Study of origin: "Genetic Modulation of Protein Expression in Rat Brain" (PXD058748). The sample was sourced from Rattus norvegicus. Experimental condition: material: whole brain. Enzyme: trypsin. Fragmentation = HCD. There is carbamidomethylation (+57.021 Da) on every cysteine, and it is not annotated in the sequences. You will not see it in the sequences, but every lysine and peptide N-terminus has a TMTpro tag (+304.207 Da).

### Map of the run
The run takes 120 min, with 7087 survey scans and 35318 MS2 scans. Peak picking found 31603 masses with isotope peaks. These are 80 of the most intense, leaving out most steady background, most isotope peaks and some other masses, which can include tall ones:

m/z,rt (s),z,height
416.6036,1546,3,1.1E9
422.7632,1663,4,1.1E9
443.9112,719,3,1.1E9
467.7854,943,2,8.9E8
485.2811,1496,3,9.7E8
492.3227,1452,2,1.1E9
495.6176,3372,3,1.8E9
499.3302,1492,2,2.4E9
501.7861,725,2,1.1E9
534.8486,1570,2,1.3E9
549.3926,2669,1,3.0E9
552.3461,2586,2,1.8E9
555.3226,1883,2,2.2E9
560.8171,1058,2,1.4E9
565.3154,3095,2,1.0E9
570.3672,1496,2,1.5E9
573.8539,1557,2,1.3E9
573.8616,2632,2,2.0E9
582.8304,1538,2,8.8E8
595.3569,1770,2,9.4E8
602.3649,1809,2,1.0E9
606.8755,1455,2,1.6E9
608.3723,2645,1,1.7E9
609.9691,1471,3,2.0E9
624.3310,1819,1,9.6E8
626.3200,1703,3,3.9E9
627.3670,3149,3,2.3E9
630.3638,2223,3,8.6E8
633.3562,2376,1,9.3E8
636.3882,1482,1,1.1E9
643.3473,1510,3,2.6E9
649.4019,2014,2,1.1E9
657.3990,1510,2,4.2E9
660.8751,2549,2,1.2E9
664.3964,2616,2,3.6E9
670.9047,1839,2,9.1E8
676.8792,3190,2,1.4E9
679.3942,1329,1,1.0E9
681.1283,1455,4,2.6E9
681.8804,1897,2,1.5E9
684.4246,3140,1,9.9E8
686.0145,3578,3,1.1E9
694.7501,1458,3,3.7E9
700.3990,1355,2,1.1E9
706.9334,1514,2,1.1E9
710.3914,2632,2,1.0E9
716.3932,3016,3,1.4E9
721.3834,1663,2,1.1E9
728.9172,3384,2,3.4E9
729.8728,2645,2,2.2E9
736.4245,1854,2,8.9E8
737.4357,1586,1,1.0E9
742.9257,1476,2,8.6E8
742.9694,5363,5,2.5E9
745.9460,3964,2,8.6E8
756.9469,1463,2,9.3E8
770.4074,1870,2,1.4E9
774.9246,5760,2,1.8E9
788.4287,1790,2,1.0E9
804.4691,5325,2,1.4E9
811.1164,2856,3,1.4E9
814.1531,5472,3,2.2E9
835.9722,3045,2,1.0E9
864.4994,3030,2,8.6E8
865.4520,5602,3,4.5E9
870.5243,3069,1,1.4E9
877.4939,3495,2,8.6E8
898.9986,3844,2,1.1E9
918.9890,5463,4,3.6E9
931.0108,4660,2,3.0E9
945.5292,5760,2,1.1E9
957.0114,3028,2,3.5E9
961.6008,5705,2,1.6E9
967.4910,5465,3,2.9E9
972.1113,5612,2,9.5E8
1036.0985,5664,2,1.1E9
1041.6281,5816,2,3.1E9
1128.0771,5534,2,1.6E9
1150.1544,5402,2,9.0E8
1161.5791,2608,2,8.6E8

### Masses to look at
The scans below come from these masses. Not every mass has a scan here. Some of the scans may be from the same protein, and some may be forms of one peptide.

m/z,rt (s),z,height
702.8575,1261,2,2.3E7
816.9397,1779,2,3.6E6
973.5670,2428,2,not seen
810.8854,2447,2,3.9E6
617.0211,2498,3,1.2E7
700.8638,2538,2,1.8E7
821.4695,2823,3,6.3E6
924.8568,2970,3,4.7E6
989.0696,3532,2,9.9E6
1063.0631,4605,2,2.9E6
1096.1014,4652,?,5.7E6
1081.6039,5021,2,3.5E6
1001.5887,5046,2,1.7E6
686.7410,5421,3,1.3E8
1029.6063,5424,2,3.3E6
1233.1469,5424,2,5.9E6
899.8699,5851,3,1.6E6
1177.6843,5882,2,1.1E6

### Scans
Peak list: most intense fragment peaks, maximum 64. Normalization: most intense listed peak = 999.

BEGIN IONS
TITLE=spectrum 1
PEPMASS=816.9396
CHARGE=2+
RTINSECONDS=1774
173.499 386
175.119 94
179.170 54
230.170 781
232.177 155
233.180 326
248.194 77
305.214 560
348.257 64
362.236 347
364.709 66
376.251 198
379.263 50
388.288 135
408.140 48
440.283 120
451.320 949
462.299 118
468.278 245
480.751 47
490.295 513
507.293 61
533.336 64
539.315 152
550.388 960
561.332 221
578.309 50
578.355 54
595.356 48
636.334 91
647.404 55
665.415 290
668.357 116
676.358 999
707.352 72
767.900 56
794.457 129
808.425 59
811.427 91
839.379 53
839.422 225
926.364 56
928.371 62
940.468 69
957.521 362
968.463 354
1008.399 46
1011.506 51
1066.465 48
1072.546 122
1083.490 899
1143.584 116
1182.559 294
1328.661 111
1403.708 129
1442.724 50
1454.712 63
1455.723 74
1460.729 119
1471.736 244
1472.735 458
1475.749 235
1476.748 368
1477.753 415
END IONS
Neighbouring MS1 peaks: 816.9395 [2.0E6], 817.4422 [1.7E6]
Annotated peaks: y(1) +K (451.320) | y(2) +V (550.388) | y(3) +D (665.415) | y(4) +E (794.457) | y(5) +Y (957.521) | y(6) +D (1072.546) | y(7) +A (1143.584) | b(1) +G (362.236) | b(2) +Q (490.295) | b(3) +A (561.332) | b(4) +D (676.358) | b(5) +Y (839.422) | b(6) +E (968.463) | b(7) +D (1083.490) | b(8) +V (1182.559) | y(3)-H2O (647.404) | b(7)-NH3 (1066.465) | a(2) (462.299) | a(3) (533.336) | a(5) (811.427) | a(6) (940.468) | precursor-NH3 2+ (808.425) | internal DYE (408.140) | whole tag (305.214)
Peptide candidates:
1) GQADYEDVK [near certain, 99%]

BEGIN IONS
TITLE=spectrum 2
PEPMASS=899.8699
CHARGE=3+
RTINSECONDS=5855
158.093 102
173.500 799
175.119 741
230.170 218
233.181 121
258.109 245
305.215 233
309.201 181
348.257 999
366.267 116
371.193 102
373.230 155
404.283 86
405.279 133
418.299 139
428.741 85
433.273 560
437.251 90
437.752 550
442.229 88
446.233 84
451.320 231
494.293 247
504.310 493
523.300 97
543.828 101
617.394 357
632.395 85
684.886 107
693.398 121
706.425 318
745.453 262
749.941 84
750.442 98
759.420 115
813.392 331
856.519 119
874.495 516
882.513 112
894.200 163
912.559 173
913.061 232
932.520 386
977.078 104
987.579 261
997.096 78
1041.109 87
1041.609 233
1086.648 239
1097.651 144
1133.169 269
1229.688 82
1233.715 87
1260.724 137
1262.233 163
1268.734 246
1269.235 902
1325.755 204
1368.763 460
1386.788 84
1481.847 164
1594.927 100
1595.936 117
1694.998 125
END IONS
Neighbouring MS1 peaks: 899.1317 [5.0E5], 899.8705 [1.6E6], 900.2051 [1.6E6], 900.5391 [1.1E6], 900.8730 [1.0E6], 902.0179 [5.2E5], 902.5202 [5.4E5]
Annotated peaks: y(1) +R (175.119) | y(6) (706.425) | y(8) +PE (932.520) | y(12) 2+ (693.398) | y(13) 2+ +L (749.941) | y(16) 2+ +IVI (912.559) | y(17) 2+ +E (977.078) | y(18) 2+ +Q (1041.109) | y(19) 2+ +L (1097.651) | y(20) 2+ +A (1133.169) | b(1) +Q (433.273) | b(2) +A (504.310) | b(3) +L (617.394) | b(4) +Q (745.453) | b(5) +E (874.495) | b(6) +I (987.579) | b(7) +V (1086.648) | y(1)-NH3 (158.093) | y(12)-NH3 (1368.763) | y(12)-NH3 2+ (684.886) | y(13)-NH3 (1481.847) | y(14)-NH3 (1594.927) | a(1) (405.279) | precursor-NH3 3+ (894.200) | internal QE (258.109) | internal LQE (371.193) | internal ALQE (442.229) | whole tag (305.215) | y(13) 2+ iso1 (750.442) | y(16) 2+ iso1 (913.061) | y(14)-NH3 iso1 (1595.936)
Peptide candidates:
1) QALQEIVILPSLRPELFTGLR [near certain, 99%]

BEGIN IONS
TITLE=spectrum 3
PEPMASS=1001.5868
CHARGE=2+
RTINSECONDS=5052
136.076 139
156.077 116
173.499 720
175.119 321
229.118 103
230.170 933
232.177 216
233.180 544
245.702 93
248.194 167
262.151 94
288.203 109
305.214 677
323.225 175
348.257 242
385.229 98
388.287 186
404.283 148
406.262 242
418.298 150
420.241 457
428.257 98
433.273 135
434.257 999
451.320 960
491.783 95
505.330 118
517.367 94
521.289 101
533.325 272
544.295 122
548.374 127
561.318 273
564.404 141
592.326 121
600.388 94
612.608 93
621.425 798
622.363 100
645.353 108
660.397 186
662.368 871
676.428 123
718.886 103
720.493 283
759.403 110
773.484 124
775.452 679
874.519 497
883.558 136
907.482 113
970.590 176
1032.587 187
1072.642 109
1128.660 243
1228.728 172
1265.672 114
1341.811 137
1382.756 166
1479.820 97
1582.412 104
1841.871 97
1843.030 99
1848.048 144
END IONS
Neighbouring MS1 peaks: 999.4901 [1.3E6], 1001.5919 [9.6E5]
Annotated peaks: y(1) +K (451.320) | y(2) +L (564.404) | y(3) +G (621.425) | y(4) +V (720.493) | y(5) +Y (883.558) | y(6) +S (970.590) | y(8) +GT (1128.660) | b(1) +E (434.257) | b(2) +V (533.325) | b(3) +E (662.368) | b(4) +L (775.452) | b(5) +V (874.519) | b(7) +GT (1032.587) | a(1) (406.262) | a(2) (505.330) | internal VE (229.118) | imm. Y (136.076) | whole tag (305.214)
Peptide candidates:
1) EVELVGTSYVGLK [near certain, 99%]

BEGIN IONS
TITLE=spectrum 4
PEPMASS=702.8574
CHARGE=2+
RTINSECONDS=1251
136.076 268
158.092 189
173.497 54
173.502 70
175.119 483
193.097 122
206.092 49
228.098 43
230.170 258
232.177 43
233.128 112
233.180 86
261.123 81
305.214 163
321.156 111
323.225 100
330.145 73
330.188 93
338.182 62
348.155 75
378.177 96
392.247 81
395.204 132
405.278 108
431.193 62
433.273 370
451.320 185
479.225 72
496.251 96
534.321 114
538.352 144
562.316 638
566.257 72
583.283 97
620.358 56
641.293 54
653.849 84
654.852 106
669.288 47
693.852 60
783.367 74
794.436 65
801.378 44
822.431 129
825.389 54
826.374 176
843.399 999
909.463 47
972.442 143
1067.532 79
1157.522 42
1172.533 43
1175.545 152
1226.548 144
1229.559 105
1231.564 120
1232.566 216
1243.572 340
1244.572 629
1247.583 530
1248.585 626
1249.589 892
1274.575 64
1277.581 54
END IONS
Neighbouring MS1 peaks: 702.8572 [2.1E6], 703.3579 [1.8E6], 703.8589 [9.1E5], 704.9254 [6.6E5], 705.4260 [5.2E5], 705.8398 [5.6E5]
Annotated peaks: y(1) +R (175.119) | y(2) +Y (338.182) | y(3) +G (395.204) | y(4) +T (496.251) | y(5) +S (583.283) | y(7) +PY (843.399) | y(8) +E (972.442) | b(1) +Q (433.273) | b(2) +E (562.316) | b(4) +PY (822.431) | b(5) +S (909.463) | b(7) +TG (1067.532) | y(1)-NH3 (158.092) | y(2)-NH3 (321.156) | y(3)-NH3 (378.177) | y(4)-NH3 (479.225) | y(5)-NH3 (566.257) | y(7)-H2O (825.389) | y(7)-NH3 (826.374) | a(1) (405.278) | a(2) (534.321) | a(4) (794.436) | precursor-H2O 2+ (693.852) | internal PY-CO (233.128) | internal PY (261.123) | internal PYS-H2O (330.145) | internal PYS (348.155) | internal PYSTGY (669.288) | imm. Y (136.076) | whole tag (305.214)
Peptide candidates:
1) QEPYSTGYR [near certain, 99%]

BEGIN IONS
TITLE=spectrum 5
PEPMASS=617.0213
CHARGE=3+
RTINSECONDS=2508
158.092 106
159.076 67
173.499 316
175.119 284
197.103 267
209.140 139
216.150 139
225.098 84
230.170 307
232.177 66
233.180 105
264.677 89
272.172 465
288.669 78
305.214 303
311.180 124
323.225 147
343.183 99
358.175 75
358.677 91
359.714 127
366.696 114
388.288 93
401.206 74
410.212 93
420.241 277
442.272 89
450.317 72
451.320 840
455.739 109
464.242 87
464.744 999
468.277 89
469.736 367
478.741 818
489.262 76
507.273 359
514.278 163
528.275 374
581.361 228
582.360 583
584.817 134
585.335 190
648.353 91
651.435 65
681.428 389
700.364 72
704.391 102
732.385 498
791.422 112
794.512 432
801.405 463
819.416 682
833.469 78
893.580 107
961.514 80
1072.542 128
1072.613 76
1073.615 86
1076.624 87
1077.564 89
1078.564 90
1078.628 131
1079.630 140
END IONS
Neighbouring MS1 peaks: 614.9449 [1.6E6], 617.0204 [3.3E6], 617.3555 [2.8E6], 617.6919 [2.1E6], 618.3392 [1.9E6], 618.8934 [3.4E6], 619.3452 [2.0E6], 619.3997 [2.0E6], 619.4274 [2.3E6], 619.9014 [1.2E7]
Annotated peaks: y(1) +R (175.119) | y(2) +P (272.172) | y(6) 2+ (343.183) | b(2) +SD (507.273) | b(4) +PQ (732.385) | y(1)-NH3 (158.092) | b(2)-H2O (489.262) | a(4) (704.391) | whole tag (305.214)
Peptide candidates:
1) SDPQKAVDQPR [toss-up, 50%]

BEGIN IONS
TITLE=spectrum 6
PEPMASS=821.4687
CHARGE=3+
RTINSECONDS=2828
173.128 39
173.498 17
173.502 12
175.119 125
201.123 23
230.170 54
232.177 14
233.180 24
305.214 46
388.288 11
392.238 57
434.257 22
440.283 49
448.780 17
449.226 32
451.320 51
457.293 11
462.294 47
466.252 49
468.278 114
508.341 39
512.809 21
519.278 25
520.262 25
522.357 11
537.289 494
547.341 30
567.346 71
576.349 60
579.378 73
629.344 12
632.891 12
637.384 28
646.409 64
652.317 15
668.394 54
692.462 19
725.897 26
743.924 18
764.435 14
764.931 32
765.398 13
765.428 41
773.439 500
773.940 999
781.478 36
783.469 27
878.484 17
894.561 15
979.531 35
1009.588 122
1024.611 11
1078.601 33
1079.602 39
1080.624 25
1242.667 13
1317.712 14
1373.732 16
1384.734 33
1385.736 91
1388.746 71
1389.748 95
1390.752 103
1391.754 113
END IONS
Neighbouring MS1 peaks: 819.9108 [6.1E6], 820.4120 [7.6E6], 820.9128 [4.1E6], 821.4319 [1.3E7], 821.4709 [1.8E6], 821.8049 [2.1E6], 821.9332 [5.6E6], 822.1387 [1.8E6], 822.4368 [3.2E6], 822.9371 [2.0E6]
Annotated peaks: y(1) +K (451.320) | y(2) +G (508.341) | y(3) +E (637.384) | b(3) 2+ +KAD (462.294) | b(5) 2+ +ID (576.349) | b(6) 2+ +L (632.891) | b(5)-H2O 2+ (567.346) | whole tag (305.214)
Peptide candidates:
1) KADIDLSSGSSGVEGK [very likely, 90%]

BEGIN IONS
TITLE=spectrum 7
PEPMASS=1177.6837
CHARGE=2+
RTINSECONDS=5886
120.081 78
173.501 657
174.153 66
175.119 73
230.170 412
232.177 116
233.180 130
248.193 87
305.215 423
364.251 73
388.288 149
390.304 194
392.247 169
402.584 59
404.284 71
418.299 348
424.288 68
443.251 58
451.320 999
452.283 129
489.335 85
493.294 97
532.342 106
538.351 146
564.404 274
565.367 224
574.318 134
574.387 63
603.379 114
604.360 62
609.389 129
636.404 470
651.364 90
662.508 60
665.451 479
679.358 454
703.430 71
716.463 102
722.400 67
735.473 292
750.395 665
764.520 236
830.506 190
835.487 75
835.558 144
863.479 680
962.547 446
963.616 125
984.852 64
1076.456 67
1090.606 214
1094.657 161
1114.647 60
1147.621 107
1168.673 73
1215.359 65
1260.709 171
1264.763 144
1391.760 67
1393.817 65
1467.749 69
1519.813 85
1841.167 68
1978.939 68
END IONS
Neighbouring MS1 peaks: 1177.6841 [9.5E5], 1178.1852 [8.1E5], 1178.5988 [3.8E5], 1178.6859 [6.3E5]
Annotated peaks: y(1) +K (451.320) | y(2) +L (564.404) | y(3) +T (665.451) | y(4) +V (764.520) | y(5) +A (835.558) | y(7) +GA (963.616) | y(8) +M (1094.657) | y(10) +GL (1264.763) | b(1) +S (392.247) | b(2) +T (493.294) | b(4) +GE (679.358) | b(5) +A (750.395) | b(6) +L (863.479) | b(7) +V (962.547) | b(8) +Q (1090.606) | b(9) +G (1147.621) | b(10) +L (1260.709) | b(11) +M (1391.760) | b(13) +GA (1519.813) | a(1) (364.251) | a(4) (651.364) | a(5) (722.400) | a(6) (835.487) | precursor-H2O 2+ (1168.673) | whole tag (305.215)
Peptide candidates:
1) STGEALVQGLMGAAVTLK [near certain, 99%]

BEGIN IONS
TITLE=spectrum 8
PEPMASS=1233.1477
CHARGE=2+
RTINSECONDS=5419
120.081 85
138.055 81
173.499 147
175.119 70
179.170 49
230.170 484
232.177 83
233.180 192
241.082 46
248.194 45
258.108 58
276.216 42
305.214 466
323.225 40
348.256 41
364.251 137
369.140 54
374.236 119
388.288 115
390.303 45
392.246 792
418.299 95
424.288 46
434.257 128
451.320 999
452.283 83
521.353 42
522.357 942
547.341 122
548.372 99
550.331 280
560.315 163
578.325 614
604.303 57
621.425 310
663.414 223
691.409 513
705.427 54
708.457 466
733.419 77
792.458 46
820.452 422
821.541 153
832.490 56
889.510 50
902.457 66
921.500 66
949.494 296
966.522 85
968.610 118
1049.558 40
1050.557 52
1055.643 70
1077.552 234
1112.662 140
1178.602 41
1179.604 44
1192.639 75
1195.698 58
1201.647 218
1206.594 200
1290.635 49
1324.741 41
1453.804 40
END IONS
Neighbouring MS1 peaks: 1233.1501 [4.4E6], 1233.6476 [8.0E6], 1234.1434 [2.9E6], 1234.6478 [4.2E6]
Annotated peaks: y(1) +K (451.320) | y(2) +A (522.357) | y(3) +V (621.425) | y(4) +S (708.457) | y(5) +L (821.541) | y(6) +F (968.610) | y(7) +S (1055.643) | y(8) +G (1112.662) | b(1) +S (392.246) | b(2) +W (578.325) | b(3) +I (691.409) | b(4) +E (820.452) | b(5) +E (949.494) | b(6) +Q (1077.552) | b(7) +E (1206.594) | y(9)-CH4SO (1195.698) | y(10)-CH4SO (1324.741) | b(2)-H2O (560.315) | a(1) (364.251) | a(2) (550.331) | a(3) (663.414) | a(4) (792.458) | a(5) (921.500) | a(6) (1049.558) | a(7) (1178.602) | internal EQ (258.108) | imm. F (120.081) | whole tag (305.214) | a(6) iso1 (1050.557) | a(7) iso1 (1179.604)
Peptide candidates:
1) SWIEEQEM[+15.9949]GSFLSVAK [near certain, 99%]

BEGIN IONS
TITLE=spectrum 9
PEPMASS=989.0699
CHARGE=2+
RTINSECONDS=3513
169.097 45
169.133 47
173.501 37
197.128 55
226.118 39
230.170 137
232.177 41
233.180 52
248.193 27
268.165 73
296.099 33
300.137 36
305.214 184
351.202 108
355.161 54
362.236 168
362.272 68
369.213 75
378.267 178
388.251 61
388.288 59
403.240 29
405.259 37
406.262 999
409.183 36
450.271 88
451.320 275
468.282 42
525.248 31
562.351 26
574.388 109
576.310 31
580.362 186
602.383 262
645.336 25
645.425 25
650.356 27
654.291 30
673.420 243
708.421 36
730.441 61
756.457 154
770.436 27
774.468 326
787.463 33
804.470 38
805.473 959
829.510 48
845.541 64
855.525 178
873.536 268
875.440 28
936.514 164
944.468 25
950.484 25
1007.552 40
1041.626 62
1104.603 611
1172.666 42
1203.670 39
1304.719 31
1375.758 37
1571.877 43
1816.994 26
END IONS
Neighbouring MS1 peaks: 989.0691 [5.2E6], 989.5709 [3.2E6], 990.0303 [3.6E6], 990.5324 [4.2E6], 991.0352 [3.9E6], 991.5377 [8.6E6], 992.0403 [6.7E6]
Annotated peaks: y(1) +K (451.320) | y(2) +E (580.362) | y(3) +Q (708.421) | y(4) +P (805.473) | y(5) +M (936.514) | y(6) +A (1007.552) | y(7) +P (1104.603) | y(8) +V (1203.670) | y(9) +T (1304.719) | y(10) +A (1375.758) | y(12) +PV (1571.877) | b(1) +T (406.262) | b(3) +PV (602.383) | b(4) +A (673.420) | b(5) +T (774.468) | b(6) +V (873.536) | b(8) +PA (1041.626) | b(9) +M (1172.666) | y(2)-H2O (562.351) | y(4)-H2O (787.463) | b(5)-H2O (756.457) | b(6)-H2O (855.525) | a(1) (378.267) | a(3) (574.388) | a(4) (645.425) | a(6) (845.541) | internal PA (169.097) | internal PV-CO (169.133) | internal PV (197.128) | internal PQ (226.118) | internal PVA (268.165) | internal PAM (300.137) | internal PQE (355.161) | internal PVAT (369.213) | internal PVATV (468.282) | internal PAMPQ (525.248) | internal PAMPQE (654.291) | whole tag (305.214)
Peptide candidates:
1) TPVATVPAMPQEK [near certain, 99%]

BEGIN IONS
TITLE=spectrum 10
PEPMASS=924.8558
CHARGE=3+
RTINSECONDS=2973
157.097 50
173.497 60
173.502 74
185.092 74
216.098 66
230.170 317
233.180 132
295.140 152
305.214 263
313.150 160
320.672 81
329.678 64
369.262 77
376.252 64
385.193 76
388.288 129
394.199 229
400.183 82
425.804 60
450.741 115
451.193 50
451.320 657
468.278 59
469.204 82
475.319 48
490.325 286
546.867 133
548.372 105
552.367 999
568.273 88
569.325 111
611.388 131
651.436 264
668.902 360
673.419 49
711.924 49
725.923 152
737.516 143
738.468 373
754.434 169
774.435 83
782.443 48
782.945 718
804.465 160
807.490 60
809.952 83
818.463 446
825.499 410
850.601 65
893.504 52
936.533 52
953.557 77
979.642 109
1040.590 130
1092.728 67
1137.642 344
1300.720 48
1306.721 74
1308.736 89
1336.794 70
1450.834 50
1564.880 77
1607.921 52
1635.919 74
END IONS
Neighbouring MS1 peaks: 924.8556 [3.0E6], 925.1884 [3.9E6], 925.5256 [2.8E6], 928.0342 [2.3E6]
Annotated peaks: y(1) +K (451.320) | y(2) +T (552.367) | y(3) +V (651.436) | y(4) +S (738.468) | y(5) +S (825.499) | y(6) +Q (953.557) | y(7) +S (1040.590) | y(8) +P (1137.642) | y(8) 2+ (569.325) | b(1) +K (737.516) | b(1) 2+ (369.262) | b(2) +L (850.601) | b(2) 2+ (425.804) | b(3) +E (979.642) | b(3) 2+ (490.325) | b(4) +L (1092.728) | b(4) 2+ (546.867) | b(5) 2+ +E (611.388) | b(6) +D (1336.794) | b(6) 2+ (668.902) | b(7) +N (1450.834) | b(7) 2+ (725.923) | b(8) 2+ +G (754.434) | b(9) +G (1564.880) | b(9) 2+ (782.945) | b(10) +A (1635.919) | b(10) 2+ (818.463) | y(5)-H2O (807.490) | y(6)-NH3 (936.533) | y(6)-H2O 2+ (468.278) | b(9)-NH3 2+ (774.435) | b(10)-NH3 2+ (809.952) | a(10) (1607.921) | internal PS-CO (157.097) | internal PS (185.092) | internal SQ (216.098) | internal PSQ-H2O (295.140) | internal PSQ (313.150) | internal PSQS (400.183) | whole tag (305.214)
Peptide candidates:
1) KLELEDNGGAPSQSSVTK [near certain, 99%]

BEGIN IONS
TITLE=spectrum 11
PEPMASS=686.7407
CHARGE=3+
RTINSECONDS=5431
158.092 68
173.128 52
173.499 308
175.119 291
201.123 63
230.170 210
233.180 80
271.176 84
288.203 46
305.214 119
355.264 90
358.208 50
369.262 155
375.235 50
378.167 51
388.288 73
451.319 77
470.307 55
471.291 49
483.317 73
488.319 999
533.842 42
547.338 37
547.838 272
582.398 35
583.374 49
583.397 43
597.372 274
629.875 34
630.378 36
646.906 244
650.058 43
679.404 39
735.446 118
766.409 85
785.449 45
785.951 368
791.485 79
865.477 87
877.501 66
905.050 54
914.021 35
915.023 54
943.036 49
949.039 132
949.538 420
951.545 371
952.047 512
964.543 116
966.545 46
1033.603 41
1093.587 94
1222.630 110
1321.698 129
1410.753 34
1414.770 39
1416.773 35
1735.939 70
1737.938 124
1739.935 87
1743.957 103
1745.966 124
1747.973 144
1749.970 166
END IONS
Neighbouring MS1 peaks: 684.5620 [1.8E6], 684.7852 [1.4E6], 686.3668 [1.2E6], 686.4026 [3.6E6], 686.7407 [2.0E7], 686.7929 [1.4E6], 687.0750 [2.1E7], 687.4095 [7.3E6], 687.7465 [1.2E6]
Annotated peaks: y(1) +R (175.119) | y(2) +I (288.203) | y(3) +S (375.235) | y(4) +L (488.319) | y(6) +YD (766.409) | y(7) +V (865.477) | y(8) +V (964.543) | y(9) +E (1093.587) | y(10) +E (1222.630) | y(11) +V (1321.698) | b(1) 2+ +K (369.262) | b(3) 2+ +VE (483.317) | b(4) 2+ +E (547.838) | b(5) 2+ +V (597.372) | b(6) 2+ +V (646.906) | b(8) 2+ +YD (785.951) | y(1)-NH3 (158.092) | y(2)-NH3 (271.176) | y(3)-NH3 (358.208) | y(4)-H2O (470.307) | y(4)-NH3 (471.291) | b(10)-NH3 2+ (877.501) | internal LS-CO (173.128) | internal LS (201.123) | internal VYD (378.167) | whole tag (305.214)
Peptide candidates:
1) KVEEVVYDLSIR [near certain, 99%]

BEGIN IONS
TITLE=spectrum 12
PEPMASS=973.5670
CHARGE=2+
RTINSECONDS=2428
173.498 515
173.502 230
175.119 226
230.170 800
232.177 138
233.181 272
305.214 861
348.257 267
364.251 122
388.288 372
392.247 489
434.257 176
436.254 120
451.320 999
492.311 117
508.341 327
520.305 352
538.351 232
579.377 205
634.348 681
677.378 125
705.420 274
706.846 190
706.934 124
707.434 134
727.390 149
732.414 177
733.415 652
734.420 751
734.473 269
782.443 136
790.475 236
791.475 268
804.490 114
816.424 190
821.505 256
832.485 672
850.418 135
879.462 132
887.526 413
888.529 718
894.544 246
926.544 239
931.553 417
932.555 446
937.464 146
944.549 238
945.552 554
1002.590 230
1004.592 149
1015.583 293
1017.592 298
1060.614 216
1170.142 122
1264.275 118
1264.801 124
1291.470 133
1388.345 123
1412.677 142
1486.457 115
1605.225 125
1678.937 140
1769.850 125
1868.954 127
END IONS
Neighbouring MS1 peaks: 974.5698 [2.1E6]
Annotated peaks: y(1) +K (451.320) | y(2) +G (508.341) | y(3) +A (579.377) | y(5) +PN (790.475) | y(6) +P (887.526) | y(7) +G (944.549) | y(8) +A (1015.583) | b(1) +S (392.247) | b(3) +GA (520.305) | b(4) +N (634.348) | b(5) +V (733.415) | b(6) +V (832.485) | b(7) +V (931.553) | b(8) +A (1002.590) | a(1) (364.251) | a(3) (492.311) | a(5) (705.420) | a(6) (804.490) | whole tag (305.214) | b(7) iso1 (932.555)
Peptide candidates:
1) SGANVVVAGPPNAGK [near certain, 99%]

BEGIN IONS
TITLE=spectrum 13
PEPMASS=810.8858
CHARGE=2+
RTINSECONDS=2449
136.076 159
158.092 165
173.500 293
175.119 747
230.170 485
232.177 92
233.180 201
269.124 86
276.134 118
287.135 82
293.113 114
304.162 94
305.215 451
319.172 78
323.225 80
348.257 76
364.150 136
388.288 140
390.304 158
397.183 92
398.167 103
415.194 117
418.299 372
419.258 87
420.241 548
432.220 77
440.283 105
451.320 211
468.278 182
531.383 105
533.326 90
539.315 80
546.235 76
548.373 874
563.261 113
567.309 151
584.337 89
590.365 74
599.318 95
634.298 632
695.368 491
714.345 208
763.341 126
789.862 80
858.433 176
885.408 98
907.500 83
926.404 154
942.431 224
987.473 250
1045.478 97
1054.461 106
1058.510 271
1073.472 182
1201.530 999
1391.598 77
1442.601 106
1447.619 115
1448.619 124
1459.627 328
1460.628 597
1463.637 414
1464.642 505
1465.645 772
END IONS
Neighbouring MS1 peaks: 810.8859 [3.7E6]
Annotated peaks: y(1) +R (175.119) | y(2) +E (304.162) | y(3) +Q (432.220) | y(4) +M (563.261) | y(5) +A (634.298) | y(6) +E (763.341) | y(7) +Y (926.404) | y(8) +Q (1054.461) | y(9) +F (1201.530) | b(1) +D (420.241) | b(2) +F (567.309) | b(3) +Q (695.368) | b(4) +Y (858.433) | b(5) +E (987.473) | b(6) +A (1058.510) | y(1)-NH3 (158.092) | y(2)-NH3 (287.135) | y(3)-NH3 (415.194) | y(4)-NH3 (546.235) | a(2) (539.315) | internal YEA (364.150) | imm. Y (136.076) | whole tag (305.215)
Peptide candidates:
1) DFQYEAMQER [near certain, 99%]

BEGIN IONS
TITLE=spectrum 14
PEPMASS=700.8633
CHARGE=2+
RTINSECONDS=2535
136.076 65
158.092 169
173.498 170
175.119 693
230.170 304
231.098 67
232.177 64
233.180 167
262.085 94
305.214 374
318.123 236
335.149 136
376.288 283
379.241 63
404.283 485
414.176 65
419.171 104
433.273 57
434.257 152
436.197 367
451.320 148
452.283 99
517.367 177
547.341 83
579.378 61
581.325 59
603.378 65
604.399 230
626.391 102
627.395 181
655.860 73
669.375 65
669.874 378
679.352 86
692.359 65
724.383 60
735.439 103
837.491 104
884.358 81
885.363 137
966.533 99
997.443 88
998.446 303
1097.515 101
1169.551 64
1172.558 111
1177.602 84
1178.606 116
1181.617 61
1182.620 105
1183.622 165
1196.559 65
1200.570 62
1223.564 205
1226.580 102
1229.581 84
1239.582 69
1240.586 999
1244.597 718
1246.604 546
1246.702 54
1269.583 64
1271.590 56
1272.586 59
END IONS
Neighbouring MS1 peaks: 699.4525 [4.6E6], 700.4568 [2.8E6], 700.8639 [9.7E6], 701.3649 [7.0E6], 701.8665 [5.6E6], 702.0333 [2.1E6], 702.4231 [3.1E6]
Annotated peaks: y(1) +R (175.119) | y(2) +C (335.149) | y(3) +T (436.197) | y(7) (884.358) | y(8) +L (997.443) | b(1) +V (404.283) | b(2) +L (517.367) | b(3) +S (604.399) | b(4) +M (735.439) | y(1)-NH3 (158.092) | y(2)-NH3 (318.123) | y(3)-NH3 (419.171) | a(1) (376.288) | whole tag (305.214)
Peptide candidates:
1) VLSMTETCR [near certain, 99%]

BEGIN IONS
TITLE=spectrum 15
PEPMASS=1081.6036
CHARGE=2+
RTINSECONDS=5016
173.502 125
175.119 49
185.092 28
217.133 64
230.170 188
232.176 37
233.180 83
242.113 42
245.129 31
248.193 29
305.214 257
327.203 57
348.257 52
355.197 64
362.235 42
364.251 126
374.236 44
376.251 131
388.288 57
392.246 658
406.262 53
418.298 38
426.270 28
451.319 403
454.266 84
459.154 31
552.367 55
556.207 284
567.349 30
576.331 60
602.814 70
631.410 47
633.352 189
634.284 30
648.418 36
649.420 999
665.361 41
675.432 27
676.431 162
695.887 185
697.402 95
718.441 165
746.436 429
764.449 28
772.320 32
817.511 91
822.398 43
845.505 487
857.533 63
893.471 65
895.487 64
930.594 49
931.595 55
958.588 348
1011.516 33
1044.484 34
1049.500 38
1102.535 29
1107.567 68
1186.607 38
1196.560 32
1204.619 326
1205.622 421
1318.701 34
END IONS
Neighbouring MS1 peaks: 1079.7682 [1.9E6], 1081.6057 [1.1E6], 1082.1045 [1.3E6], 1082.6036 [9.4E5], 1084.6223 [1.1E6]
Annotated peaks: y(1) +K (451.319) | y(2) +T (552.367) | y(3) +P (649.420) | y(4) +D (764.449) | y(5) +M (895.487) | y(7) +PD (1107.567) | y(8) +P (1204.619) | y(8) 2+ (602.814) | b(1) +S (392.246) | b(3) +PS (576.331) | b(4) +G (633.352) | b(5) +L (746.436) | b(6) +V (845.505) | b(7) +L (958.588) | y(3)-H2O (631.410) | y(8)-H2O (1186.607) | a(1) (364.251) | a(5) (718.441) | a(6) (817.511) | a(7) (930.594) | internal PS (185.092) | internal PSG (242.113) | internal PSGL (355.197) | internal PSGLV (454.266) | internal PDMD (459.154) | internal PPDMD (556.207) | internal PSGLVL (567.349) | whole tag (305.214) | a(7) iso1 (931.595) | y(8) iso1 (1205.622)
Peptide candidates:
1) SPSGLVLPPDMDPTK [near certain, 99%]

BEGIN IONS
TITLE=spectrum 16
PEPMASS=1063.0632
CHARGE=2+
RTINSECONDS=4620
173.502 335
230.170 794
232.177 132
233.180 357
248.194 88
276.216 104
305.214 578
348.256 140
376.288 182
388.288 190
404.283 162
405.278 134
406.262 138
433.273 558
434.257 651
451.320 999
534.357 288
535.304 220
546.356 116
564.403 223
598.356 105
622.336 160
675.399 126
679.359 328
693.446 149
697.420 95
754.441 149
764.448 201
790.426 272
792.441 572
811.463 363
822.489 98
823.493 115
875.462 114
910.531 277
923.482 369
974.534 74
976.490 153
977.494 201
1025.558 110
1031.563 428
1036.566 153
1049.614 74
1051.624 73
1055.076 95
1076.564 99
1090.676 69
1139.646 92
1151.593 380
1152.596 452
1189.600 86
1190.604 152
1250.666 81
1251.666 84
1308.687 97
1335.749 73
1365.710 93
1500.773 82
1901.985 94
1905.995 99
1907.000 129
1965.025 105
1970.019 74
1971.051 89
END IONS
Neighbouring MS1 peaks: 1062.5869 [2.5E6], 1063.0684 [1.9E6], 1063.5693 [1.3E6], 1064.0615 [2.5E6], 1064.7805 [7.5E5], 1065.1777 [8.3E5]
Annotated peaks: y(1) +K (451.320) | y(2) +M[+15.9949] (598.356) | y(5) +GGY (875.462) | y(6) +V (974.534) | b(1) +E (434.257) | b(2) +T (535.304) | b(3) +S (622.336) | b(4) +G (679.359) | b(5) +L (792.441) | b(6) +M (923.482) | b(7) +L (1036.566) | b(8) +D (1151.593) | b(9) +V (1250.666) | y(2)-CH4SO (534.357) | y(3)-CH4SO (697.420) | y(4)-CH4SO (754.441) | y(5)-CH4SO (811.463) | y(6)-CH4SO (910.531) | y(7)-CH4SO (1025.558) | a(1) (406.262) | a(5) (764.448) | whole tag (305.214) | b(8) iso1 (1152.596) | b(9) iso1 (1251.666)
Peptide candidates:
1) ETSGLMLDVGGYM[+15.9949]K [near certain, 99%]

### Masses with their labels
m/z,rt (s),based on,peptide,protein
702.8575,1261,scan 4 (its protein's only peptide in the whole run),QEPYSTGYR,Adap1 (rests on one peptide)
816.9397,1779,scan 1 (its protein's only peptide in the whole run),GQADYEDVK,Cux1 (rests on one peptide)
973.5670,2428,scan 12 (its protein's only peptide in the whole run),SGANVVVAGPPNAGK,Gtpbp3 (rests on one peptide)
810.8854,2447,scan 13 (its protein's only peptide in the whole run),DFQYEAMQER,Tfip11 (rests on one peptide)
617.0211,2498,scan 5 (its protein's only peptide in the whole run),SDPQKAVDQPR (uncertain),"Mbd3, if the peptide is right (rests on one peptide)"
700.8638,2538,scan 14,VLSMTETCR,Psmd1
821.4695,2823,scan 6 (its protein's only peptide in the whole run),KADIDLSSGSSGVEGK,Otud4 (rests on one peptide)
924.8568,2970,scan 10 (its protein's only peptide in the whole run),KLELEDNGGAPSQSSVTK,Zc3h11a (rests on one peptide)
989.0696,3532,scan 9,TPVATVPAMPQEK,Rrbp1
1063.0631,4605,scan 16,ETSGLMLDVGGYM[+15.9949]K,Lhpp
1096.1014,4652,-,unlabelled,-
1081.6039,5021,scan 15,SPSGLVLPPDMDPTK,Sorbs1
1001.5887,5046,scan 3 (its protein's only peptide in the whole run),EVELVGTSYVGLK,Klhl36 (rests on one peptide)
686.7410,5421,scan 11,KVEEVVYDLSIR,Tsn
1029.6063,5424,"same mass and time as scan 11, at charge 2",KVEEVVYDLSIR,Tsn
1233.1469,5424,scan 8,SWIEEQEM[+15.9949]GSFLSVAK,Lap3
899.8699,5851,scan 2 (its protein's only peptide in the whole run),QALQEIVILPSLRPELFTGLR,Spast (rests on one peptide)
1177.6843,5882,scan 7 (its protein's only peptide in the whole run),STGEALVQGLMGAAVTLK,Coq9 (rests on one peptide)